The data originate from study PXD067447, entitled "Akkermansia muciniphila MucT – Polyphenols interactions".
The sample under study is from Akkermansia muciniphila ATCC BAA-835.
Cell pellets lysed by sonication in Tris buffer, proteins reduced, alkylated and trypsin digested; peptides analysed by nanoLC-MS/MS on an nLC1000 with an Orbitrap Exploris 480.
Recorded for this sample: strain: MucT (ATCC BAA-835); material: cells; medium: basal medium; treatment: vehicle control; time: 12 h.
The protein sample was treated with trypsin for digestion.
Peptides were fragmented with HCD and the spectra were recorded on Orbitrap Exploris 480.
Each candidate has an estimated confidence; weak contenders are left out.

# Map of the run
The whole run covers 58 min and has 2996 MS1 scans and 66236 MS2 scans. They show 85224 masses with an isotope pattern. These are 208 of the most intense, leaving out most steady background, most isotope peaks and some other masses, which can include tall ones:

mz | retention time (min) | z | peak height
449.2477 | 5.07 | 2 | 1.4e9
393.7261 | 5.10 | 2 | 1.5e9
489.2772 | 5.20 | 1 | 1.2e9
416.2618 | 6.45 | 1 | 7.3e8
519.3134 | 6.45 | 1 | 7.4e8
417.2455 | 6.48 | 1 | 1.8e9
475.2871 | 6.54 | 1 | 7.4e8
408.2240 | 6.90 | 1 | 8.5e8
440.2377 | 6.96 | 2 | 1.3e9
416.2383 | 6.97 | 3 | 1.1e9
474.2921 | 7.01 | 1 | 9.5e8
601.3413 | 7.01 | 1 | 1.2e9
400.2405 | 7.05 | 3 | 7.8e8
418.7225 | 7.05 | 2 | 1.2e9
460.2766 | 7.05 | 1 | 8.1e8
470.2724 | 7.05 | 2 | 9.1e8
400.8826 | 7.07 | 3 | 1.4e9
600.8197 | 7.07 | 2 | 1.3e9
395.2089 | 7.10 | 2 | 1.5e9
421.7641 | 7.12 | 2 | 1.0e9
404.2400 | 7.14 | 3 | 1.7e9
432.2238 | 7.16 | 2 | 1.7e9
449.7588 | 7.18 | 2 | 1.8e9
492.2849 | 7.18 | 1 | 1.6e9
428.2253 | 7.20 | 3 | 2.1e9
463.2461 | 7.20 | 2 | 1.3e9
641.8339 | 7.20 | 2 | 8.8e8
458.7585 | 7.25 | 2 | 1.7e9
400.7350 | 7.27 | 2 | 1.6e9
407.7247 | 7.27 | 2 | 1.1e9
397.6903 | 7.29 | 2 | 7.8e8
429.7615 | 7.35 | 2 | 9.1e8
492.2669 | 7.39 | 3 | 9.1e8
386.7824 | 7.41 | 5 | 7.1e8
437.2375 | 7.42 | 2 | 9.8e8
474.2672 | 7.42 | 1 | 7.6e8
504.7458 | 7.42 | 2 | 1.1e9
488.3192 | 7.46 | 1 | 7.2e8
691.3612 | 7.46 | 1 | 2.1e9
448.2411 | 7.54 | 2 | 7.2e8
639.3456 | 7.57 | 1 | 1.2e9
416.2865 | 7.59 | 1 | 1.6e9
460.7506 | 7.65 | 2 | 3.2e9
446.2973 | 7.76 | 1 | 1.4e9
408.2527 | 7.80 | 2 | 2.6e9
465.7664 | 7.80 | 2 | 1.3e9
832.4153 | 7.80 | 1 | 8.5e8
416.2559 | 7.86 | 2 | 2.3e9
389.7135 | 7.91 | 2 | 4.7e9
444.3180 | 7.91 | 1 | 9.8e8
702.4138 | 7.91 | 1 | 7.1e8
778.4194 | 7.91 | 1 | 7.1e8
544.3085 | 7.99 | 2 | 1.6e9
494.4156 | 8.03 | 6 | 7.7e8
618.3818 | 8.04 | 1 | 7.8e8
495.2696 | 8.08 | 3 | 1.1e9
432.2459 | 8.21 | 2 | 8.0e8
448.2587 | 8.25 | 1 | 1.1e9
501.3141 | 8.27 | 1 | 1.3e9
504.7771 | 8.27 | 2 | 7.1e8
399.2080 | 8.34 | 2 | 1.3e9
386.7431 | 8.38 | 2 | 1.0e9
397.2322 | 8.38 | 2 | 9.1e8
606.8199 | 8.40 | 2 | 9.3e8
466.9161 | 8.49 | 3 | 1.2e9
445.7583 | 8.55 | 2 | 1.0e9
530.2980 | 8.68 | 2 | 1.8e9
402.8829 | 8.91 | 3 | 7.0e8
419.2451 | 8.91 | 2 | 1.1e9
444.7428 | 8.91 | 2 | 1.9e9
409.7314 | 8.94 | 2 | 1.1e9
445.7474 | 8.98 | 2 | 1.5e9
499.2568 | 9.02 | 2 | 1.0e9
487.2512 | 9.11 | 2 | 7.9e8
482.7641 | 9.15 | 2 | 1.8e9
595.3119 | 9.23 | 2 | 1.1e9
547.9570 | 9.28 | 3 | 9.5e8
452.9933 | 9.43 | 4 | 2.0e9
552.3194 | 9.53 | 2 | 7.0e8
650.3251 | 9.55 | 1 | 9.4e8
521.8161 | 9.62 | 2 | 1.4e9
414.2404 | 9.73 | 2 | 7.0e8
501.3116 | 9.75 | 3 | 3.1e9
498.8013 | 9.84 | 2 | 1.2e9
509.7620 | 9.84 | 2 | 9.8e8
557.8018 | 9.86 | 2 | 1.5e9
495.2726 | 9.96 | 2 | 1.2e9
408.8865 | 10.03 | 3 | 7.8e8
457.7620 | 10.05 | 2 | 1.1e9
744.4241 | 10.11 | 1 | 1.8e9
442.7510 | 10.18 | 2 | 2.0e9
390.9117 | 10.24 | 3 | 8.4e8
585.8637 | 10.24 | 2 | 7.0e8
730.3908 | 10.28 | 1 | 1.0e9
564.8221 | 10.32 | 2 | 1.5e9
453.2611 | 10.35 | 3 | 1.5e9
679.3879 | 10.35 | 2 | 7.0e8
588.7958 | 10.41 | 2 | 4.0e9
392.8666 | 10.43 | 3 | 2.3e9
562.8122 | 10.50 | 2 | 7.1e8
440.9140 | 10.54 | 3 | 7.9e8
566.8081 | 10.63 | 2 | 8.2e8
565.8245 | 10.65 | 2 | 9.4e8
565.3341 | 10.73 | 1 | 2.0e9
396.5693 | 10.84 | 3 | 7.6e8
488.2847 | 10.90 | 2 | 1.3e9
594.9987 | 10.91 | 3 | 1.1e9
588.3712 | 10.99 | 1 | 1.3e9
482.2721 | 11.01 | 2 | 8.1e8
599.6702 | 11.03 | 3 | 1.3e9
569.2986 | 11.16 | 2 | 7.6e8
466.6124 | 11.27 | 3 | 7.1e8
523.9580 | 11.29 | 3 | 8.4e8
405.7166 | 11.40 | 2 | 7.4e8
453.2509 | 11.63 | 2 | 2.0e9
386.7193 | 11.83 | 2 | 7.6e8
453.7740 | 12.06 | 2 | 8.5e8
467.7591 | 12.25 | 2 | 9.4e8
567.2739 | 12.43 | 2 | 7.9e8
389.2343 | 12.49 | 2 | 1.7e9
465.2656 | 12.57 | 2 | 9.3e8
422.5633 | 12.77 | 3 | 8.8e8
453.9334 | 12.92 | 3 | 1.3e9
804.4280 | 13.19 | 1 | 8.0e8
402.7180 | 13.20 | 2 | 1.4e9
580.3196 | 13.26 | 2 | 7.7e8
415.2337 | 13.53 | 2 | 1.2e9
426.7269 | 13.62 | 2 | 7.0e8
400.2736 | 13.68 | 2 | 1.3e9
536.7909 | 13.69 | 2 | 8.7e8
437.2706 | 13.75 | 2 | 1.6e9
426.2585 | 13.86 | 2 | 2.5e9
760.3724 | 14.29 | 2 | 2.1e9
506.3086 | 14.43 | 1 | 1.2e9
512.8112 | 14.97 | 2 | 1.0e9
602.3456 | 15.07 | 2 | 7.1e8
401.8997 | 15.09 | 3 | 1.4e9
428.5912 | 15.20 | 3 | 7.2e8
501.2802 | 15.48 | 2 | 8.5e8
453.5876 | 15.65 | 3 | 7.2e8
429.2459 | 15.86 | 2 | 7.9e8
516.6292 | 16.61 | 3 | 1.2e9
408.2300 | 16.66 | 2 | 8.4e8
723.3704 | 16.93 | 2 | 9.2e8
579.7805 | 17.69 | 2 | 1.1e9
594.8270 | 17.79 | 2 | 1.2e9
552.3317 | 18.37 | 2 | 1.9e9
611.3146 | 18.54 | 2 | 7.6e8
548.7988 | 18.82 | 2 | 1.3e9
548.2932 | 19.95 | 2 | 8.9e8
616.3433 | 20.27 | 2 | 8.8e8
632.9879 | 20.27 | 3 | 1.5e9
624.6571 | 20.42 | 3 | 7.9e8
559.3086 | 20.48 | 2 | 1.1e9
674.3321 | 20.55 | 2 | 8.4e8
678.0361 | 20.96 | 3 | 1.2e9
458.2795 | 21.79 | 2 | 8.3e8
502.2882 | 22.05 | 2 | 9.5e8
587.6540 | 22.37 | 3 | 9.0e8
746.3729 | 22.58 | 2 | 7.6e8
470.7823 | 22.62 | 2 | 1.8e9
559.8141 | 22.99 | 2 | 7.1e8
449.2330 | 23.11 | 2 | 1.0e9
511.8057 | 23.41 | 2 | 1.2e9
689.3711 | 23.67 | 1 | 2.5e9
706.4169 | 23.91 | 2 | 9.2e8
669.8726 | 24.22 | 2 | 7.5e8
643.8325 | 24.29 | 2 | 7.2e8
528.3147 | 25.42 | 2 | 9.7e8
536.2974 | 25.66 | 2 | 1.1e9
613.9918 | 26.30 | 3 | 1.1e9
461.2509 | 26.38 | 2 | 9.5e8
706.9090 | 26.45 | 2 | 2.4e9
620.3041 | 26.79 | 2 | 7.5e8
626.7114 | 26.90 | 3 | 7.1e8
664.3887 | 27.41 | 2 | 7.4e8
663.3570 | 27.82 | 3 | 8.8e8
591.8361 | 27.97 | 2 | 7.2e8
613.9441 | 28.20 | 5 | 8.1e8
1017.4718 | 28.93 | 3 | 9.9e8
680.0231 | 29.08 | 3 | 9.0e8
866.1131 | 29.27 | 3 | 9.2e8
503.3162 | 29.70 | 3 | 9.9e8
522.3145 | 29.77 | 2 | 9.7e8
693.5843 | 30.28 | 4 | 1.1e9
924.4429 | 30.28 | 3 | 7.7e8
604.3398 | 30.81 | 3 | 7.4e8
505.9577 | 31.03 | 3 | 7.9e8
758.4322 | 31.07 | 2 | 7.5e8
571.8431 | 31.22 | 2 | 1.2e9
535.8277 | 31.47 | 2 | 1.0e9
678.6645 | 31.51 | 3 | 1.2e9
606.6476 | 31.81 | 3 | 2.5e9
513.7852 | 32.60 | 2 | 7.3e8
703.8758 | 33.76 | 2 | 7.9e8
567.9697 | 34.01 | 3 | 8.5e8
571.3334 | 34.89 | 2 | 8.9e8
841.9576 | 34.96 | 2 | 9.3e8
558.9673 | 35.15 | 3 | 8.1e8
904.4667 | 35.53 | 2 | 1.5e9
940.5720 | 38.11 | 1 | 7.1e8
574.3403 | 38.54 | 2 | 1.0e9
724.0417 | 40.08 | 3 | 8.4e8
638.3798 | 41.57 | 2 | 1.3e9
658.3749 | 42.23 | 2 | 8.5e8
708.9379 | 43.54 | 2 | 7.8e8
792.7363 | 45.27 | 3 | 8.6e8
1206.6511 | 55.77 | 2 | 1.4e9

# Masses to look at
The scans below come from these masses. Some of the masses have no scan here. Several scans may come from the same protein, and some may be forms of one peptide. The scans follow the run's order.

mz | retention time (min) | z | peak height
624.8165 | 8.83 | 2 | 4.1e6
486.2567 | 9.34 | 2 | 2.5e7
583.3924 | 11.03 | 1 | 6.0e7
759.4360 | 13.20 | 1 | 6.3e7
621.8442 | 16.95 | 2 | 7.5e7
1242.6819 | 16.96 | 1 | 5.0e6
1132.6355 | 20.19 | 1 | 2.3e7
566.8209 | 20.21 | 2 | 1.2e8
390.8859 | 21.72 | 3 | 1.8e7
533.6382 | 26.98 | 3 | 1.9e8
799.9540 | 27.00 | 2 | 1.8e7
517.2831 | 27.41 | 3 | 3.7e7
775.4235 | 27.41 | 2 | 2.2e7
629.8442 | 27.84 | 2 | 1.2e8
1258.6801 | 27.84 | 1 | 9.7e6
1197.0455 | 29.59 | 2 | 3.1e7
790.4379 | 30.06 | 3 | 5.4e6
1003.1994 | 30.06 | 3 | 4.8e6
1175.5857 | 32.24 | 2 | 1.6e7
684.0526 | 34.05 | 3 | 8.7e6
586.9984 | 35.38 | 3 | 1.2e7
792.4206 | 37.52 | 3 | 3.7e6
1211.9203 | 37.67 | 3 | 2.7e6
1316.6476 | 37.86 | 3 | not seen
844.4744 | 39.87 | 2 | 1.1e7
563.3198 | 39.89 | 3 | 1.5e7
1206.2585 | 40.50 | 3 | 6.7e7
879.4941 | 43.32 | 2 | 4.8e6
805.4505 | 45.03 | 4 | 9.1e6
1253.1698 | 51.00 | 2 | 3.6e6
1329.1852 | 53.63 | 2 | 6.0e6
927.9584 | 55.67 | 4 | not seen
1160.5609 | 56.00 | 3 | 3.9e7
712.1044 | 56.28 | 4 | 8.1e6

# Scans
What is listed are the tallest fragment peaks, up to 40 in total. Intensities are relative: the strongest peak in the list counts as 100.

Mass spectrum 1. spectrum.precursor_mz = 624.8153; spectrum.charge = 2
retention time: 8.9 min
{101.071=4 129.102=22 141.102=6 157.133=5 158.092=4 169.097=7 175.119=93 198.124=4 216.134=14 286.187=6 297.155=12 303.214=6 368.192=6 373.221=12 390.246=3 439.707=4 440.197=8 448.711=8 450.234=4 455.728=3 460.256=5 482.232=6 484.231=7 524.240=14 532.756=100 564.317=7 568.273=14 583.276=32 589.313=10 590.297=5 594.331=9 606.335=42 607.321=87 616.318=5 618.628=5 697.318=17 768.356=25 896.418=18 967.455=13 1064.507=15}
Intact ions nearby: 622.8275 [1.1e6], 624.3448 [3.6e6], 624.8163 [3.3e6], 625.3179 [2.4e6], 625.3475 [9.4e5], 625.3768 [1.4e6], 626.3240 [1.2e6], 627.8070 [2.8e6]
Sequence: LAPAQANPC[Propionamide]HR, probability 70%
Ion assignments:
175.12	y1
583.28	y4
697.32	y5
768.36	y6
896.42	y7
448.71	y7 2+
967.46	y8
484.23	y8 2+
1064.51	y9
532.76	y9 2+
568.27	y10 2+
158.09	y1-NH3
440.20	y7-NH3 2+
524.24	y9-NH3 2+
157.13	a2
141.10	int(AP-CO)
169.10	int(AP)
297.16	int(PAQ)
368.19	int(APAQ)
482.23	int(PAQAN)
101.07	immonium Q

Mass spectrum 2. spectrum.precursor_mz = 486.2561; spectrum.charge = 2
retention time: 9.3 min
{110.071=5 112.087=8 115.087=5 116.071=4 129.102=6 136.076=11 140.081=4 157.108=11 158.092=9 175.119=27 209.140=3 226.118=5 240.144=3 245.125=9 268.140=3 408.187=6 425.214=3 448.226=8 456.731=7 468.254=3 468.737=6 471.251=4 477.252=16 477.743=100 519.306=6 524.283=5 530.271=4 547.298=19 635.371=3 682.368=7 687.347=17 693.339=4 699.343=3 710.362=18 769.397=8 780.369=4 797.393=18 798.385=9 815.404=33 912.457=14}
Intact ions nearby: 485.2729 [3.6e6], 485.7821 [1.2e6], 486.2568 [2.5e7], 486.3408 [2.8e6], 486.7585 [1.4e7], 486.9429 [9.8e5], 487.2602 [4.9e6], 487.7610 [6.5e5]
Sequence: RQYVYSR, probability 99%
Ion assignments:
175.12	y1
425.21	y3
524.28	y4
687.35	y5
815.40	y6
448.23	b3
547.30	b4
710.36	b5
797.39	b6
157.11	y1-H2O
158.09	y1-NH3
245.13	y2-NH3
408.19	y3-NH3
798.39	y6-NH3
268.14	b2-NH3
530.27	b4-NH3
693.34	b5-NH3
780.37	b6-NH3
519.31	a4
682.37	a5
769.40	a6
477.25	p-H2O 2+
477.74	p-NH3 2+
112.09	immonium R-NH3
136.08	immonium Y

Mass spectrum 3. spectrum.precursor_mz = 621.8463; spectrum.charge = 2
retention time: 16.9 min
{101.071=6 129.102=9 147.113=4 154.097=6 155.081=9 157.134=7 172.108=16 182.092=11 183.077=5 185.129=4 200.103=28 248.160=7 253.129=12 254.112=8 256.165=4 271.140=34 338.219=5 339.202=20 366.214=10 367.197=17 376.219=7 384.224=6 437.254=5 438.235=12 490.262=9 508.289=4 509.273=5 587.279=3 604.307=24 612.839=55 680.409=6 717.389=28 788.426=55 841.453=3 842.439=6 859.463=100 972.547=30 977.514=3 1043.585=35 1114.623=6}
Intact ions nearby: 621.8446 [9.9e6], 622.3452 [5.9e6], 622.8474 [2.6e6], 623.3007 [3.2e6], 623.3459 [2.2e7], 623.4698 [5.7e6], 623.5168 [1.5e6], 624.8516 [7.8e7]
Sequence: QAAIAALNNGATK, probability 99%
Ion assignments:
147.11	y1
248.16	y2
376.22	y4
490.26	y5
604.31	y6
717.39	y7
788.43	y8
859.46	y9
972.55	y10
1043.59	y11
1114.62	y12
200.10	b2
271.14	b3
384.22	b4
129.10	y1-H2O
587.28	y6-NH3
841.45	y9-H2O
842.44	y9-NH3
182.09	b2-H2O
183.08	b2-NH3
253.13	b3-H2O
254.11	b3-NH3
366.21	b4-H2O
367.20	b4-NH3
437.25	b5-H2O
438.24	b5-NH3
508.29	b6-H2O
509.27	b6-NH3
977.51	b11-H2O
101.07	a1
172.11	a2
612.84	p-H2O 2+
157.13	int(AI-CO)
185.13	int(AI)
256.17	int(AAI)

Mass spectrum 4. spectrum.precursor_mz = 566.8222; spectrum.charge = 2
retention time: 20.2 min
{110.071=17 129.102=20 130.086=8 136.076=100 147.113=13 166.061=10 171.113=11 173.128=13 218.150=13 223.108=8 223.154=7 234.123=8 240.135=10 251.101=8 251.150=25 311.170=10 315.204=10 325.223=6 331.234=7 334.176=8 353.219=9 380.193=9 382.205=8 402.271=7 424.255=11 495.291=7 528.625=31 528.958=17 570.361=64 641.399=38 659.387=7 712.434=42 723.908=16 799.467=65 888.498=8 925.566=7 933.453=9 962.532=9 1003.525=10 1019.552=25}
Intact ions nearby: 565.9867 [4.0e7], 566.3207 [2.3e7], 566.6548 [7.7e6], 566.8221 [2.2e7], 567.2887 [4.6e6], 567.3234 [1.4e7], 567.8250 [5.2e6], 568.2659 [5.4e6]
Sequence: LGYSAAPAAIAK, probability 99%
Ion assignments:
147.11	y1
218.15	y2
331.23	y3
402.27	y4
570.36	y6
641.40	y7
712.43	y8
799.47	y9
962.53	y10
1019.55	y11
171.11	b2
334.18	b3
129.10	y1-H2O
130.09	y1-NH3
223.11	int(YS-CO)
240.14	int(AAP)
251.10	int(YS)
311.17	int(AAPA)
353.22	int(PAAI)
424.26	int(PAAIA)
136.08	immonium Y

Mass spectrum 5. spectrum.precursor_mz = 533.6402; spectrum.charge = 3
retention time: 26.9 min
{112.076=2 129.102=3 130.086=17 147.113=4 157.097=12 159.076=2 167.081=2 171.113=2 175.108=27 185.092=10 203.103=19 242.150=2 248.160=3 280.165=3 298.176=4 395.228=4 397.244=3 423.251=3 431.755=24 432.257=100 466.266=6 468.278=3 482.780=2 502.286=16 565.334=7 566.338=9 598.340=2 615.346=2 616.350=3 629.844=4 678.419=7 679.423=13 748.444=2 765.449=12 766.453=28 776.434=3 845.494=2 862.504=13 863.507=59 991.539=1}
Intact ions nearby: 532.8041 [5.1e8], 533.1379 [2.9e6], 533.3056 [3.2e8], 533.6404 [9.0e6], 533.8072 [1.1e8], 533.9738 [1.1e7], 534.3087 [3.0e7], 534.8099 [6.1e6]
Sequence: VAAVPGIAFGNDKAIR, probability 90%
Ion assignments:
991.54	y9
629.84	y12 2+
171.11	b2
242.15	b3
679.42	b8
Further peaks fit a co-eluting peptide: TTPSIVAFTK (2+, m/z 532.80): y1 147.11, b2 203.10, y2 248.16, y3 395.23, y4 466.27, y5 565.33, y6 678.42, y7 765.45, y8 862.50

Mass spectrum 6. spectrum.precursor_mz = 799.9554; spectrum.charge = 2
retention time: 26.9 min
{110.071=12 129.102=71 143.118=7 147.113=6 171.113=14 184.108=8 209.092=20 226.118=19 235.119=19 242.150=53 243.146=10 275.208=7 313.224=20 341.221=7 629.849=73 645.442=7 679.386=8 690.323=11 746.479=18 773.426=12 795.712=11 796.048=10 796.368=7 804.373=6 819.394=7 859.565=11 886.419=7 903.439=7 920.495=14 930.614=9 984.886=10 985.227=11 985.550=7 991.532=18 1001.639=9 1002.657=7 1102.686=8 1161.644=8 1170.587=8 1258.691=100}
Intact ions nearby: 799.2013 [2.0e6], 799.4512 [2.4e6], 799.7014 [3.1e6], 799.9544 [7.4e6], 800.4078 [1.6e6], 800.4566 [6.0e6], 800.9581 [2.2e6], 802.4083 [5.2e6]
The same neutral mass as scan 5, in a different charge state and at about the same time. Recurring here: that scan's b2, b3, y9 and y12 2+.
Sequence: VAAVPGIAFGNDKAIR, probability 90%
Ion assignments:
773.43	y7
920.50	y8
991.53	y9
1161.64	y11
1258.69	y12
629.85	y12 2+
679.39	y13 2+
171.11	b2
242.15	b3
341.22	b4
143.12	a2
313.22	a4
Further peaks fit a co-eluting peptide: NKPHVNVGTIGHVDHGKTSLTAAITSVLAKK (4+, m/z 799.20): y1 147.11, b2 243.15, y2 275.21, y7 746.48, y8 859.57, y10 1001.64, y11 1102.69

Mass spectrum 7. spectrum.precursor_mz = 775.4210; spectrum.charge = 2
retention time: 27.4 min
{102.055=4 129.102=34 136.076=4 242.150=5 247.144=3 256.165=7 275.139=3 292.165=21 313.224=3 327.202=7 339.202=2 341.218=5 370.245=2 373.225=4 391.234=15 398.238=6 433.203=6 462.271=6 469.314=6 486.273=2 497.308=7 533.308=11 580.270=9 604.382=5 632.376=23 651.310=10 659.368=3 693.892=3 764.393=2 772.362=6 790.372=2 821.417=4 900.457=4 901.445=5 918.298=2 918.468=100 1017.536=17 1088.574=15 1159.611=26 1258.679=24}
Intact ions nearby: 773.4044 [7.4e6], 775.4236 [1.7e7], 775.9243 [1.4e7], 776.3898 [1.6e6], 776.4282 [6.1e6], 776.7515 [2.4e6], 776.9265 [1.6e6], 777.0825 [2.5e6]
Sequence: YKVAAVPGIAFGNDK, probability 99%
Ion assignments:
433.20	y4
580.27	y5
651.31	y6
764.39	y7
821.42	y8
918.47	y9
1017.54	y10
1088.57	y11
1159.61	y12
1258.68	y13
693.89	y14 2+
292.17	b2
391.23	b3
462.27	b4
533.31	b5
632.38	b6
129.10	y1-H2O
900.46	y9-H2O
901.45	y9-NH3
275.14	b2-NH3
373.23	b3-H2O
604.38	a6
242.15	int(VAA)
339.20	int(AAVP)
341.22	int(VAAV)
370.25	int(KVAA)
486.27	int(PGIAF)
136.08	immonium Y

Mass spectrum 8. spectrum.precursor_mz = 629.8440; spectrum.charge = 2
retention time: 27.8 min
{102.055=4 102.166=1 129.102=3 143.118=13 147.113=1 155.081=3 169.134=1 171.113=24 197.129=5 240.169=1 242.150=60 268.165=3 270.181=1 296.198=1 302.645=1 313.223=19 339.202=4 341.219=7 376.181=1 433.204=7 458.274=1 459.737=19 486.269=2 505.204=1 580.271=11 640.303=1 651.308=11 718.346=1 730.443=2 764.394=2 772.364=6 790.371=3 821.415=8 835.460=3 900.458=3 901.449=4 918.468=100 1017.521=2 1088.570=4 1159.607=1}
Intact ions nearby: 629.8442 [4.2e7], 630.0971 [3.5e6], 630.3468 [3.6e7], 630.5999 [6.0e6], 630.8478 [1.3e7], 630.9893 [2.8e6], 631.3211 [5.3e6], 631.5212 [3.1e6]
Compared with scan 7, this peptide measures about 291.15 Da lighter. Recurring here: scan 7's y4, y5, y6, y7, y8, y9, y11 and y12. Moved by the same mass: that scan's b4 to 171.11 (b2 here), b5 to 242.15 (b3 here), b6 to 341.22 (b4 here).
Sequence: VAAVPGIAFGNDK, probability 99%
Ion assignments:
147.11	y1
376.18	y3
433.20	y4
580.27	y5
651.31	y6
764.39	y7
821.42	y8
918.47	y9
459.74	y9 2+
1088.57	y11
1159.61	y12
171.11	b2
242.15	b3
341.22	b4
129.10	y1-H2O
900.46	y9-H2O
901.45	y9-NH3
143.12	a2
313.22	a4
155.08	int(PG)
169.13	int(VP-CO)
197.13	int(VP)
268.17	int(AVP)
339.20	int(AAVP)
486.27	int(PGIAF)

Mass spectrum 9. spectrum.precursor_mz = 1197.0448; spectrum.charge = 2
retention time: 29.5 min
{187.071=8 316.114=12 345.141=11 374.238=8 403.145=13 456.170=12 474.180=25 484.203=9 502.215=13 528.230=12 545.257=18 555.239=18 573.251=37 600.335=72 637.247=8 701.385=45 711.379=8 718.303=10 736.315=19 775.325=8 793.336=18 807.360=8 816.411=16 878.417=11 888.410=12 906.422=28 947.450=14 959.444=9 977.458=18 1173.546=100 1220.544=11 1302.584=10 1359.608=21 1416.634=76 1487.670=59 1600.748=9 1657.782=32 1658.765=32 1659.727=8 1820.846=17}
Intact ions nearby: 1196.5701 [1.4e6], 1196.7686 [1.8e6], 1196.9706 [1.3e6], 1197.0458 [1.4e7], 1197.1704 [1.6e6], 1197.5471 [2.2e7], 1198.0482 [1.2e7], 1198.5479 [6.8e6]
Sequence: ASGEEVYGLAGGEPEMDTPENIK, probability 99%
Ion assignments:
374.24	y3
600.34	y5
701.39	y6
816.41	y7
947.45	y8
1173.55	y10
1302.58	y11
1359.61	y12
1416.63	y13
1487.67	y14
1600.75	y15
1657.78	y16
1820.85	y17
345.14	b4
474.18	b5
573.25	b6
736.32	b7
793.34	b8
906.42	b9
977.46	b10
1220.54	b13
456.17	b5-H2O
555.24	b6-H2O
718.30	b7-H2O
775.33	b8-H2O
888.41	b9-H2O
959.44	b10-H2O
545.26	a6
187.07	int(GE)
316.11	int(GEE)
403.15	int(SGEE)

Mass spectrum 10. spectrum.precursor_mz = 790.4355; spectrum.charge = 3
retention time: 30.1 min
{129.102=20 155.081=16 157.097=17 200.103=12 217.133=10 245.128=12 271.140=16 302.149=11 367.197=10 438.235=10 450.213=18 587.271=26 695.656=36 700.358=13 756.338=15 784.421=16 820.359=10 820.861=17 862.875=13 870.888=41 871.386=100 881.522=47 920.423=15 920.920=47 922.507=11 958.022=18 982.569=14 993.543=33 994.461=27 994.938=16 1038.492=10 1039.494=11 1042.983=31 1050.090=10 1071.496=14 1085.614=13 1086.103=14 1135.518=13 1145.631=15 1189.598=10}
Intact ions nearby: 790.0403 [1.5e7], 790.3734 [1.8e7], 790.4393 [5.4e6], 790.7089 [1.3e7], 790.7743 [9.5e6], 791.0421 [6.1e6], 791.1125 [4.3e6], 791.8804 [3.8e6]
Sequence: QAAIAALNNGATKYTPSAGLPALR, probability 90%
Ion assignments:
881.52	y9
982.57	y10
1145.63	y11
922.51	y18 2+
958.02	y19 2+
993.54	y20 2+
1050.09	y21 2+
200.10	b2
271.14	b3
367.20	b4-NH3
438.24	b5-NH3
Further peaks fit a co-eluting peptide: VGAGPFVTEDEDISNHLHSMGR (3+, m/z 790.04): b2 157.10, y4 450.21, y5 587.27, y6 700.36, y9 1038.49

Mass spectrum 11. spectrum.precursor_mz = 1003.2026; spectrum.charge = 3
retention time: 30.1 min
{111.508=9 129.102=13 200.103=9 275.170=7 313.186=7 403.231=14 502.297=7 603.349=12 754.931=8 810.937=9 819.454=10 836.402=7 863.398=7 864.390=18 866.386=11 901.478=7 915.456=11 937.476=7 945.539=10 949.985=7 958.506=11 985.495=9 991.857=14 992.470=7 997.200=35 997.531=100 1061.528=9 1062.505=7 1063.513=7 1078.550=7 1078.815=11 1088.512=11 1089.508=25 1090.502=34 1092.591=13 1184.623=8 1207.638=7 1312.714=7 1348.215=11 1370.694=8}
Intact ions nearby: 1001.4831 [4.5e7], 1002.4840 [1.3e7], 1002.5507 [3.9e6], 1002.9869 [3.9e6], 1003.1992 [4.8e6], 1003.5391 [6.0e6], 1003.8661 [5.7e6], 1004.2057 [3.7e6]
Sequence: QAIAEKLKRENNLEYDFTQITVGAGAK, probability 99%
Ion assignments:
275.17	y3
403.23	y5
502.30	y6
603.35	y7
945.54	y10
1092.59	y11
1207.64	y12
1370.69	y13
985.50	y18 2+
1063.51	y19 2+
1348.22	y24 2+
200.10	b2
313.19	b3
754.93	b13 2+
819.45	b14 2+
958.51	b16 2+
129.10	y1-H2O
810.94	b14-NH3 2+
949.99	b16-NH3 2+
997.20	p-H2O 3+
997.53	p-NH3 3+

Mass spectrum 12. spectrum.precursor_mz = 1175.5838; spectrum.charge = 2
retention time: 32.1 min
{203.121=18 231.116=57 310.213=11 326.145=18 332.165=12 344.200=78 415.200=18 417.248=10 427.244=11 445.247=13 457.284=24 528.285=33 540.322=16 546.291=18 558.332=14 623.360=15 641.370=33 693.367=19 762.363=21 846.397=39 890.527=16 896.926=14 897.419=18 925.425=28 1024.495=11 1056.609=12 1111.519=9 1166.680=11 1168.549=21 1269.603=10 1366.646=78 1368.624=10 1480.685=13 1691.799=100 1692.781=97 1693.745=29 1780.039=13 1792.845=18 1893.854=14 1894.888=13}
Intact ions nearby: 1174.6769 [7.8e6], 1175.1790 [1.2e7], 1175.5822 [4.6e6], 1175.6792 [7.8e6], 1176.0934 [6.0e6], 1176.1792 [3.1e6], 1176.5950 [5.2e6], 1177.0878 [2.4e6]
Sequence: MVILTTPNNPTGSVYSEEELR, probability 99%
Ion assignments:
417.25	y3
546.29	y4
762.36	y6
925.43	y7
1024.50	y8
1111.52	y9
1168.55	y10
1269.60	y11
1366.65	y12
1480.69	y13
1691.80	y15
846.40	y15 2+
1792.85	y16
896.93	y16 2+
231.12	b2
344.20	b3
457.28	b4
558.33	b5
540.32	b5-H2O
641.37	b6-H2O
203.12	a2
326.15	int(PNN)

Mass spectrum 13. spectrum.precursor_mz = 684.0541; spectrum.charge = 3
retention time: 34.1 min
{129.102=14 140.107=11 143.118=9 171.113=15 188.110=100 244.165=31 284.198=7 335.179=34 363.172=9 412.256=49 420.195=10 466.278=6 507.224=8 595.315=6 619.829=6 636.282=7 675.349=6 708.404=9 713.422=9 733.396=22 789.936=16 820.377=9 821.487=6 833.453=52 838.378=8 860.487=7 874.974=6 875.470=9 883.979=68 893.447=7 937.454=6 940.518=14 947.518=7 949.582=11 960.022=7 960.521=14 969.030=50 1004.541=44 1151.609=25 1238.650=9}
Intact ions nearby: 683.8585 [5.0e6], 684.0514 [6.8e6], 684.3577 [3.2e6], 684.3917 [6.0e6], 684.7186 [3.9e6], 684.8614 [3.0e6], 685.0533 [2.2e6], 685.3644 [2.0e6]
Sequence: LGLTSLNLC[Propionamide]DKLLERYK, probability 75%
Ion assignments:
466.28	y3
595.32	y4
708.40	y5
821.49	y6
949.58	y7
1238.65	y9
619.83	y9 2+
733.40	y11 2+
789.94	y12 2+
833.45	y13 2+
883.98	y14 2+
940.52	y15 2+
969.03	y16 2+
171.11	b2
284.20	b3
129.10	y1-H2O
874.97	y14-H2O 2+
875.47	y14-NH3 2+
960.02	y16-H2O 2+
960.52	y16-NH3 2+
143.12	a2

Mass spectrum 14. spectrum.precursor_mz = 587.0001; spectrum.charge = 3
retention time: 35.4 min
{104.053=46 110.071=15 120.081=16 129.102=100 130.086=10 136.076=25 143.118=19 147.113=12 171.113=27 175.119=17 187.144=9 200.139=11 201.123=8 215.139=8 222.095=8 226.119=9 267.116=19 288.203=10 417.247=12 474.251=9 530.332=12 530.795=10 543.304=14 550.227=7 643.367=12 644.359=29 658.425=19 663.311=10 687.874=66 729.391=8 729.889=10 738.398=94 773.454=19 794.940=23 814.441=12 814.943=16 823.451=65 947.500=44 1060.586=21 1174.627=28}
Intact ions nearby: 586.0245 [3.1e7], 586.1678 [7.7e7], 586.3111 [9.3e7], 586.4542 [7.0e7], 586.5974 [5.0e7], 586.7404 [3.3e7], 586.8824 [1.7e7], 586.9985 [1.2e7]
Sequence: LGLTSLNLC[Propionamide]DKLLER, probability 90%
Ion assignments:
175.12	y1
417.25	y3
530.33	y4
658.43	y5
773.45	y6
947.50	y7
474.25	y7 2+
1060.59	y8
530.80	y8 2+
1174.63	y9
644.36	y10 2+
687.87	y11 2+
738.40	y12 2+
794.94	y13 2+
823.45	y14 2+
171.11	b2
729.39	y12-H2O 2+
729.89	y12-NH3 2+
814.44	y14-H2O 2+
814.94	y14-NH3 2+
143.12	a2
187.14	int(LT-CO)
201.12	int(SL)
215.14	int(LT)

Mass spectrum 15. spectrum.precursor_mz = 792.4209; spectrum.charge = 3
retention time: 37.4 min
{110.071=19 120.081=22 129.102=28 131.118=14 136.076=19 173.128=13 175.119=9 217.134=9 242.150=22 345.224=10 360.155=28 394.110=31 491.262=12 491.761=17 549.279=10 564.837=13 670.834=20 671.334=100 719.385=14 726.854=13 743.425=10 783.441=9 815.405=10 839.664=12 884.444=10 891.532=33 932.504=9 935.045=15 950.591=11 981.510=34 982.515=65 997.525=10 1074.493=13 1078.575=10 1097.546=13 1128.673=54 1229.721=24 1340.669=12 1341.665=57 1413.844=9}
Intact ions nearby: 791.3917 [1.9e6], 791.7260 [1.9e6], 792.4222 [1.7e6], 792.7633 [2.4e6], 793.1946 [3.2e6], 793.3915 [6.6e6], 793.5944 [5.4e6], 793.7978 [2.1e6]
Sequence: MDM[Oxidation]ISPSIAALTPSLTLKVTNR, probability 50%; M[Oxidation]DMISPSIAALTPSLTLKVTNR, probability 40%
The peaks do not settle the modification site.
Ion assignments (first sequence):
175.12	y1
1128.67	y10
564.84	y10 2+
1229.72	y11
1413.84	y13
891.53	y17 2+
935.05	y18 2+
394.11	b3

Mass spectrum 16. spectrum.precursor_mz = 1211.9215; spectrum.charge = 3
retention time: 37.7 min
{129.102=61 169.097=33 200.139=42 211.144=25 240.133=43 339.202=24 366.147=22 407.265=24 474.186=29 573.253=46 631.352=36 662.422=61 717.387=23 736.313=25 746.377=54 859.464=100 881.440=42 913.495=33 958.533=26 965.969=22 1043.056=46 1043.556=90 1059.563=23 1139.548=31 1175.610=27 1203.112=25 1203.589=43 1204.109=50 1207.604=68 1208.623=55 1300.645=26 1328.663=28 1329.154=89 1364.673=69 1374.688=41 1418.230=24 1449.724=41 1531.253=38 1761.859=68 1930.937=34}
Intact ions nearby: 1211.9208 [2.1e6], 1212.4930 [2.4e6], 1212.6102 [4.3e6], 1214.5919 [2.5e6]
Compared with scan 9, the neutral mass is about 1240.67 Da heavier. The peaks in common include scan 9's b5, b6 and b7.
Sequence: ASGEEVYGLAGGEPEM[Oxidation]DTPEN[Deamidated]IKQAAIAALNNGATK, probability 50%; ASGEEVYGLAGGEPEM[Oxidation]DTPENIKQ[Deamidated]AAIAALNNGATK, probability 30%
The peaks do not settle the modification site.
Ion assignments (first sequence):
717.39	y7
859.46	y9
1207.60	y23 2+
1300.65	y25 2+
1329.15	y26 2+
1364.67	y27 2+
1449.72	y29 2+
1531.25	y30 2+
474.19	b5
573.25	b6
736.31	b7
129.10	y1-H2O
1175.61	y23-CH4SO 2+

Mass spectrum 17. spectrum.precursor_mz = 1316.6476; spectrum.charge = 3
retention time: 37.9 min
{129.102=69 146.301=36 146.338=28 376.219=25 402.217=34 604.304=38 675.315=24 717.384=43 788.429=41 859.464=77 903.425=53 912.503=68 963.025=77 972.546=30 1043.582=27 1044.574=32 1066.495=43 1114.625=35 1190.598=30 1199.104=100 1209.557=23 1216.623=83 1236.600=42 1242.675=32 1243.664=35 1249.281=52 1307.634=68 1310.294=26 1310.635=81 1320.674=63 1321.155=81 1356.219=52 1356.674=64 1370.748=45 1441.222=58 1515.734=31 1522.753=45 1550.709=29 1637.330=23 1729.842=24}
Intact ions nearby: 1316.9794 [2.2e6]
Sequence: AMKASGEEVYGLAGGEPEMDTPENIKQAAIAALNNGATK selected as M+1, probability 99%
Ion assignments:
376.22	y4
604.30	y6
717.38	y7
788.43	y8
859.46	y9
972.55	y10
1043.58	y11
1114.63	y12
1242.68	y13
912.50	y18 2+
963.03	y19 2+
1199.10	y23 2+
1441.22	y29 2+
1522.75	y30 2+
1729.84	y34 2+
402.22	b4
675.32	b7
903.43	b9
1066.50	b10
1236.60	b12
1307.63	b13
1550.71	b16
129.10	y1-H2O
1190.60	y23-NH3 2+
1310.29	p-H2O 3+
1310.64	p-NH3 3+

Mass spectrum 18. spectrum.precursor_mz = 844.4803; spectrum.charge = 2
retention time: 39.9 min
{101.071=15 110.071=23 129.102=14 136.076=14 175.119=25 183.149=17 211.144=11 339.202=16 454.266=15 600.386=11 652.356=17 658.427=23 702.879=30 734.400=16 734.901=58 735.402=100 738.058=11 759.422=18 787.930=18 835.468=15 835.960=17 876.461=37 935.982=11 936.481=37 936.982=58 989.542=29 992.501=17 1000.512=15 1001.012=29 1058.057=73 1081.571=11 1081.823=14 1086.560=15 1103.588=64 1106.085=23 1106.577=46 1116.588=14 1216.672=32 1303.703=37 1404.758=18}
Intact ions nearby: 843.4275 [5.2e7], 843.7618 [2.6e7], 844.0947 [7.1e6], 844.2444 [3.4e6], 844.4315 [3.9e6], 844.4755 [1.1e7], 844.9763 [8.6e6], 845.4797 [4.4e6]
Compared with scan 14, this peptide measures about 71.03 Da lighter. Shared peaks include scan 14's y1 and y5. Moved by the same mass, divided by the ion's charge: that scan's y7 to 876.46, y8 to 989.54, y9 to 1103.59, y11 2+ to 652.36, y12 2+ to 702.88.
Sequence: LGLTSLNLCDKLLER, probability 90%
Ion assignments:
175.12	y1
658.43	y5
876.46	y7
989.54	y8
1103.59	y9
1216.67	y10
1303.70	y11
652.36	y11 2+
1404.76	y12
702.88	y12 2+
759.42	y13 2+
787.93	y14 2+
1086.56	y9-NH3
454.27	b5-H2O
835.47	p-H2O 2+
835.96	p-NH3 2+

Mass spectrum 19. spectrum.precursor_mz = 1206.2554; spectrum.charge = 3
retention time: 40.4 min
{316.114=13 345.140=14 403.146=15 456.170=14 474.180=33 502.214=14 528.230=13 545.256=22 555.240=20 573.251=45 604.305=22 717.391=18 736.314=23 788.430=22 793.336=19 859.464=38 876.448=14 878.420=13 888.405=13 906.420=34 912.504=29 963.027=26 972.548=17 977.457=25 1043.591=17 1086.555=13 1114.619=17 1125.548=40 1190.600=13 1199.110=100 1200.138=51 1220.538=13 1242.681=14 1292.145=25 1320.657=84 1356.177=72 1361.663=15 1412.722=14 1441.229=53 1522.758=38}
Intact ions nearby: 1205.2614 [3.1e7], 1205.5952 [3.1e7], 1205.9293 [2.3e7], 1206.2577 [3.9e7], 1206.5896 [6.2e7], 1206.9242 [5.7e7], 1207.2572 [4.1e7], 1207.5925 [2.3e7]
Against scan 9, the neutral mass is about 1223.67 Da heavier. Recurring here: that scan's b4, b5, b6, b7, b8, b9, b10 and b13.
Sequence: ASGEEVYGLAGGEPEMDTPENIKQAAIAALNNGATK, probability 99%
Ion assignments:
604.31	y6
717.39	y7
788.43	y8
859.46	y9
972.55	y10
1043.59	y11
1114.62	y12
1242.68	y13
912.50	y18 2+
963.03	y19 2+
1199.11	y23 2+
1292.15	y25 2+
1320.66	y26 2+
1356.18	y27 2+
1412.72	y28 2+
1441.23	y29 2+
1522.76	y30 2+
345.14	b4
474.18	b5
573.25	b6
736.31	b7
793.34	b8
906.42	b9
977.46	b10
1220.54	b13
1190.60	y23-NH3 2+
456.17	b5-H2O
555.24	b6-H2O
888.41	b9-H2O
545.26	a6
316.11	int(GEE)
403.15	int(SGEE)

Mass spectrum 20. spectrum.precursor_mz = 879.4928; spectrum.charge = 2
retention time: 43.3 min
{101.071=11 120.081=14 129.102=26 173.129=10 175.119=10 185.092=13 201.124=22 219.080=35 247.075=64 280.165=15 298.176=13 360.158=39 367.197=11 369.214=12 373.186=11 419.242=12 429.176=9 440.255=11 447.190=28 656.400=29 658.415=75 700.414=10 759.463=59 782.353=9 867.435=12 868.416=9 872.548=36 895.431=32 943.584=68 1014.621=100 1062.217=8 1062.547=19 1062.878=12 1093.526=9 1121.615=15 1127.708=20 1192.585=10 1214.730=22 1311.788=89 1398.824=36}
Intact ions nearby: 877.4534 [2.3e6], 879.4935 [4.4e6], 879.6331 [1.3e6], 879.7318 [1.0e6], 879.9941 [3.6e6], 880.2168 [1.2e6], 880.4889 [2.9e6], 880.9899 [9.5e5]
Sequence: DMISPSIAALTPSLTLK, probability 99%
Ion assignments:
658.42	y6
759.46	y7
872.55	y8
943.58	y9
1014.62	y10
1127.71	y11
1214.73	y12
1311.79	y13
656.40	y13 2+
1398.82	y14
247.08	b2
360.16	b3
447.19	b4
129.10	y1-H2O
429.18	b4-H2O
868.42	b9-H2O
219.08	a2
173.13	int(IS-CO)
185.09	int(SP)
201.12	int(IS)
280.17	int(ISP-H2O)
298.18	int(ISP)
369.21	int(PSIA)
440.26	int(PSIAA)

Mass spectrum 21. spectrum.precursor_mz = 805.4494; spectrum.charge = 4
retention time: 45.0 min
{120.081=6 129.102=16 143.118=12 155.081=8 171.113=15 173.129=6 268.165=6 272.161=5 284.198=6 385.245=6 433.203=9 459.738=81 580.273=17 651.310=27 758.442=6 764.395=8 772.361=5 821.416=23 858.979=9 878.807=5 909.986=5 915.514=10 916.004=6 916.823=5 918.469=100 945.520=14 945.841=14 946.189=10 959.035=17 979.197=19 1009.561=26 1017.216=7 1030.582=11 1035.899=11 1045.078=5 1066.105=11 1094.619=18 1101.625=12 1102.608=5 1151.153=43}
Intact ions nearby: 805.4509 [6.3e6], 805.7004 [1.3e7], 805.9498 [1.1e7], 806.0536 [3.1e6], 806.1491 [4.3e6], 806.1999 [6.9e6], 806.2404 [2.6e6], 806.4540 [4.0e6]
Against scan 7, the neutral mass is about 1668.94 Da heavier. The peaks in common include scan 7's y4, y5, y6, y7, y8 and y9.
Sequence: LGLTSLNLCDKLLERYKVAAVPGIAFGNDK, probability 99%
Ion assignments:
433.20	y4
580.27	y5
651.31	y6
764.40	y7
821.42	y8
918.47	y9
459.74	y9 2+
878.81	y24 3+
945.52	y26 3+
979.20	y27 3+
1035.90	y29 3+
171.11	b2
284.20	b3
385.25	b4
1030.58	b18 2+
1066.11	b19 2+
1101.63	b20 2+
1151.15	b21 2+
129.10	y1-H2O
143.12	a2
155.08	int(PG)
268.17	int(AVP)
272.16	int(GLT)
120.08	immonium F

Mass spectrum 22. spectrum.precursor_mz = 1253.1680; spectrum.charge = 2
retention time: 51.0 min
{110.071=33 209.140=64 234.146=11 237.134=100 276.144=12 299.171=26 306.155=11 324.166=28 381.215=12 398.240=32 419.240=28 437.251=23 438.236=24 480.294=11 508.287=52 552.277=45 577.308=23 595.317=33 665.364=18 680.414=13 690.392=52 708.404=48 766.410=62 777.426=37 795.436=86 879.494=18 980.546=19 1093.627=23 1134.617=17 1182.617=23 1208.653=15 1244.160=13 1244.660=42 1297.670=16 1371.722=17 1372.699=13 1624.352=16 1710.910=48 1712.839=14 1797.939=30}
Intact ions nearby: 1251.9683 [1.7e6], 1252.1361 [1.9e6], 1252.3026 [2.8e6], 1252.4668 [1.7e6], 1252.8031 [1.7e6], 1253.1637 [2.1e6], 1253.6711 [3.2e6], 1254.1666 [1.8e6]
Sequence: HVSIASLSPELYDLTITINGFSK, probability 99%
Ion assignments:
234.15	y2
381.22	y3
438.24	y4
552.28	y5
665.36	y6
766.41	y7
879.49	y8
980.55	y9
1093.63	y10
1208.65	y11
1371.72	y12
1710.91	y15
1797.94	y16
237.13	b2
324.17	b3
437.25	b4
508.29	b5
595.32	b6
708.40	b7
795.44	b8
1134.62	b11
1297.67	b12
306.16	b3-H2O
419.24	b4-H2O
577.31	b6-H2O
690.39	b7-H2O
777.43	b8-H2O
209.14	a2
480.29	a5
680.41	a7
1244.16	p-H2O 2+
1244.66	p-NH3 2+
110.07	immonium H

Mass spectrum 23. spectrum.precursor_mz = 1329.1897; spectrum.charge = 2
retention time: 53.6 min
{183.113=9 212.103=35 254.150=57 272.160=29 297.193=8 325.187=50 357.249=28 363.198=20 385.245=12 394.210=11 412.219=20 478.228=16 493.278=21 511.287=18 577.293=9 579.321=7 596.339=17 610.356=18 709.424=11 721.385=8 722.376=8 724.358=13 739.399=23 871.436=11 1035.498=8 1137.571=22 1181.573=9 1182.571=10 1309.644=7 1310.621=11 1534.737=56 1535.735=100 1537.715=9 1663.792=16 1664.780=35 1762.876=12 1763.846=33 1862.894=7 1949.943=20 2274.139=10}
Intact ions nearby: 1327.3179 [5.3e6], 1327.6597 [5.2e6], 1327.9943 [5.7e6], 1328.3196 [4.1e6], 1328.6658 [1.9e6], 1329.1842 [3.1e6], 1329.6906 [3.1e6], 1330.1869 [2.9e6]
Sequence: LSAIPNISVVEPQGAFYFFVDTSR, probability 99%
Ion assignments:
363.20	y3
478.23	y4
577.29	y5
724.36	y6
871.44	y7
1181.57	y9
1309.64	y11
1534.74	y13
1663.79	y14
1762.88	y15
272.16	b3
385.25	b4
596.34	b6
709.42	b7
183.11	b2-H2O
254.15	b3-H2O
579.32	b6-NH3
357.25	a4
325.19	int(IPN)
394.21	int(FFV)
412.22	int(PNIS)
511.29	int(PNISV)
610.36	int(PNISVV)
1182.57	y9 M+1
1535.74	y13 M+1

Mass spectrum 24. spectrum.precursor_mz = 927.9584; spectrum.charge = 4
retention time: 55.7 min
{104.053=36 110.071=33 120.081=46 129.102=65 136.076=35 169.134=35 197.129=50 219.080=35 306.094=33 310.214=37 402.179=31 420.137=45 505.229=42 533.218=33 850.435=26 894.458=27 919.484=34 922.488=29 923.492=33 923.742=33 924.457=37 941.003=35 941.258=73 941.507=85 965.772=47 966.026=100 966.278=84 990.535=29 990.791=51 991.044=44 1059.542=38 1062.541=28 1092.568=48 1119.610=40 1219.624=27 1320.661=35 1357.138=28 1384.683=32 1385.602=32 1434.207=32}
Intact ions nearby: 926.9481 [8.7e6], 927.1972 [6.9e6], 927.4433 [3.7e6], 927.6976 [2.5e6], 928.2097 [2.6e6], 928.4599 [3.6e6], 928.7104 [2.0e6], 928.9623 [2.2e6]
Sequence: MC[Propionamide]GGIPVIVETTAENGWKLTAEQFEEAMTPRTK, probability 40%
Ion assignments:
1062.54	y9
1384.68	y24 2+
1434.21	y25 2+
1059.54	y28 3+
306.09	b2
420.14	b4
533.22	b5
941.51	b9
129.10	y1-H2O
923.49	b9-H2O
505.23	a5
310.21	int(IPV)
104.05	immonium M
120.08	immonium F

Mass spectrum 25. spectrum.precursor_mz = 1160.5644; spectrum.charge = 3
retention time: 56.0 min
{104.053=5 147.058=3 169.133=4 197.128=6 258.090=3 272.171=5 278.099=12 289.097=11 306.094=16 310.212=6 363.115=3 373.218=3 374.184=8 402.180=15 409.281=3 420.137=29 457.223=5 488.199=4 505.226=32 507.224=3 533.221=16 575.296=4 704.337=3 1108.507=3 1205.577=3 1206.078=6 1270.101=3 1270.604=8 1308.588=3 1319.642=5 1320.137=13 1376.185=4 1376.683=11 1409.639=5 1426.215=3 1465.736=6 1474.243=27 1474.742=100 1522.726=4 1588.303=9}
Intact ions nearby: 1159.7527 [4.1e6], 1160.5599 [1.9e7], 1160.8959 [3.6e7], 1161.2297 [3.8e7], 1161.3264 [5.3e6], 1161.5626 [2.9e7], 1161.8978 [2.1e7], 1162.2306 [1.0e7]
Sequence: MC[Propionamide]GGIPVIVETTAENGWKLTAEQFEEAMTPR, probability 75%
Ion assignments:
272.17	y2
373.22	y3
575.30	y5
704.34	y6
1108.51	y9
1308.59	y11
1409.64	y12
1522.73	y13
1205.58	y21 2+
1270.10	y22 2+
1474.24	y26 2+
306.09	b2
363.12	b3
420.14	b4
533.22	b5
278.10	a2
505.23	a5
289.10	int(C[Propionamide]GG)
310.21	int(IPV)
402.18	int(C[Propionamide]GGI)
409.28	int(PVIV)
104.05	immonium M
1206.08	y21 2+ M+1
1270.60	y22 2+ M+1

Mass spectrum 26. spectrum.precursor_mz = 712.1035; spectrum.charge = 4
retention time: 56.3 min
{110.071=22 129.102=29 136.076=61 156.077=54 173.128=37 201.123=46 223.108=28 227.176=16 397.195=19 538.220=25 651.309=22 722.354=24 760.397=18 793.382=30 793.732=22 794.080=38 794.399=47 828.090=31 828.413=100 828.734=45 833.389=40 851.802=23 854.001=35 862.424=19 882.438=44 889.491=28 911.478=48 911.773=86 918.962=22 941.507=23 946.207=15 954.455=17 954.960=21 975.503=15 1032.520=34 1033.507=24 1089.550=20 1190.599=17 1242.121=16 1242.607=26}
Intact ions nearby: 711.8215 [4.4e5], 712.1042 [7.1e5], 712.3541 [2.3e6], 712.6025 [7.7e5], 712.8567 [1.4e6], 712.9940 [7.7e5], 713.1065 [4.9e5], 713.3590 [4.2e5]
Sequence: ISYCTTLDILKEALDRFEEFCKAH, probability 60%
Ion assignments:
156.08	y1
1032.52	y17 2+
793.73	y20 3+
828.09	y21 3+
882.44	y22 3+
201.12	b2
173.13	a2
110.07	immonium H
136.08	immonium Y

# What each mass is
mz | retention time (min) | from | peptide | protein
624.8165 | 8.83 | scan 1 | LAPAQANPC[Propionamide]HR (uncertain) | Chloramphenicol acetyltransferase (B2UMW6), if the peptide is right
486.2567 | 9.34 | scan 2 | RQYVYSR | Aminotransferase (B2ULM2)
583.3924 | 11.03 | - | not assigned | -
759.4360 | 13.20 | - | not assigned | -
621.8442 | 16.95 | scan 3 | QAAIAALNNGATK | Aminotransferase (B2ULM2)
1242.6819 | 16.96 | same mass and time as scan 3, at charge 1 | QAAIAALNNGATK | Aminotransferase (B2ULM2)
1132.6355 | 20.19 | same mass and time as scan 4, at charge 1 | LGYSAAPAAIAK | Aminotransferase (B2ULM2)
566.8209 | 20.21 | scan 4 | LGYSAAPAAIAK | Aminotransferase (B2ULM2)
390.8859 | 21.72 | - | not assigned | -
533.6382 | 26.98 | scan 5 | VAAVPGIAFGNDKAIR | Aminotransferase (B2ULM2)
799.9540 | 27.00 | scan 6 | VAAVPGIAFGNDKAIR | Aminotransferase (B2ULM2)
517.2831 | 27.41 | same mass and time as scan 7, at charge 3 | YKVAAVPGIAFGNDK | Aminotransferase (B2ULM2)
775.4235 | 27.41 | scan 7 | YKVAAVPGIAFGNDK | Aminotransferase (B2ULM2)
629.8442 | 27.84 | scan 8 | VAAVPGIAFGNDK | Aminotransferase (B2ULM2)
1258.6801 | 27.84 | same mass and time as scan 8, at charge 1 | VAAVPGIAFGNDK | Aminotransferase (B2ULM2)
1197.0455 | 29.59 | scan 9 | ASGEEVYGLAGGEPEMDTPENIK | Aminotransferase (B2ULM2)
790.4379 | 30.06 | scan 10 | QAAIAALNNGATKYTPSAGLPALR | Aminotransferase (B2ULM2)
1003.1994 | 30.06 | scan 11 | QAIAEKLKRENNLEYDFTQITVGAGAK | Aminotransferase (B2ULM2)
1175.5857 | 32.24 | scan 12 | MVILTTPNNPTGSVYSEEELR | Aminotransferase (B2ULM2)
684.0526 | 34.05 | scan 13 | LGLTSLNLC[Propionamide]DKLLERYK (uncertain) | Aminotransferase (B2ULM2), if the peptide is right
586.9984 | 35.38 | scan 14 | LGLTSLNLC[Propionamide]DKLLER | Aminotransferase (B2ULM2)
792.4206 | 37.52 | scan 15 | MDM[Oxidation]ISPSIAALTPSLTLKVTNR (site uncertain) | Aminotransferase (B2ULM2)
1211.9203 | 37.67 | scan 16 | ASGEEVYGLAGGEPEM[Oxidation]DTPEN[Deamidated]IKQAAIAALNNGATK (site uncertain) | Aminotransferase (B2ULM2)
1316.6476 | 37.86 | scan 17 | AMKASGEEVYGLAGGEPEMDTPENIKQAAIAALNNGATK selected as M+1 | Aminotransferase (B2ULM2)
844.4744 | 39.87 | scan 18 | LGLTSLNLCDKLLER | Aminotransferase (B2ULM2)
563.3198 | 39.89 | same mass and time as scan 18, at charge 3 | LGLTSLNLCDKLLER | Aminotransferase (B2ULM2)
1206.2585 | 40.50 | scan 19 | ASGEEVYGLAGGEPEMDTPENIKQAAIAALNNGATK | Aminotransferase (B2ULM2)
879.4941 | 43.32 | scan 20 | DMISPSIAALTPSLTLK | Aminotransferase (B2ULM2)
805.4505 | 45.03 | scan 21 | LGLTSLNLCDKLLERYKVAAVPGIAFGNDK | Aminotransferase (B2ULM2)
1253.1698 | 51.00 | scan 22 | HVSIASLSPELYDLTITINGFSK | Aminotransferase (B2ULM2)
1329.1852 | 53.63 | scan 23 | LSAIPNISVVEPQGAFYFFVDTSR | Aminotransferase (B2ULM2)
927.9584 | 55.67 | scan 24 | MC[Propionamide]GGIPVIVETTAENGWKLTAEQFEEAMTPRTK (only a guess) | Aminotransferase (B2ULM2), if the peptide is right
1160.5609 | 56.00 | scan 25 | MC[Propionamide]GGIPVIVETTAENGWKLTAEQFEEAMTPR (uncertain) | Aminotransferase (B2ULM2), if the peptide is right
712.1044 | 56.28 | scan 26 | ISYCTTLDILKEALDRFEEFCKAH (uncertain) | Aminotransferase (B2ULM2), if the peptide is right

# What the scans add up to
- Scans 2, 3, 4, 5, 6, 7, 8, 9, 10, 11, 12, 14, 15, 16, 17, 18, 19, 20, 21, 22 and 23: 18 peptides of Aminotransferase (Amuc_1589, B2ULM2). These scans cover residues 1-22, 25-101, 167-187, 216-238, 247-258 and 301-364 of its 388 residues. Scans 13, 24, 25 and 26 may belong here too.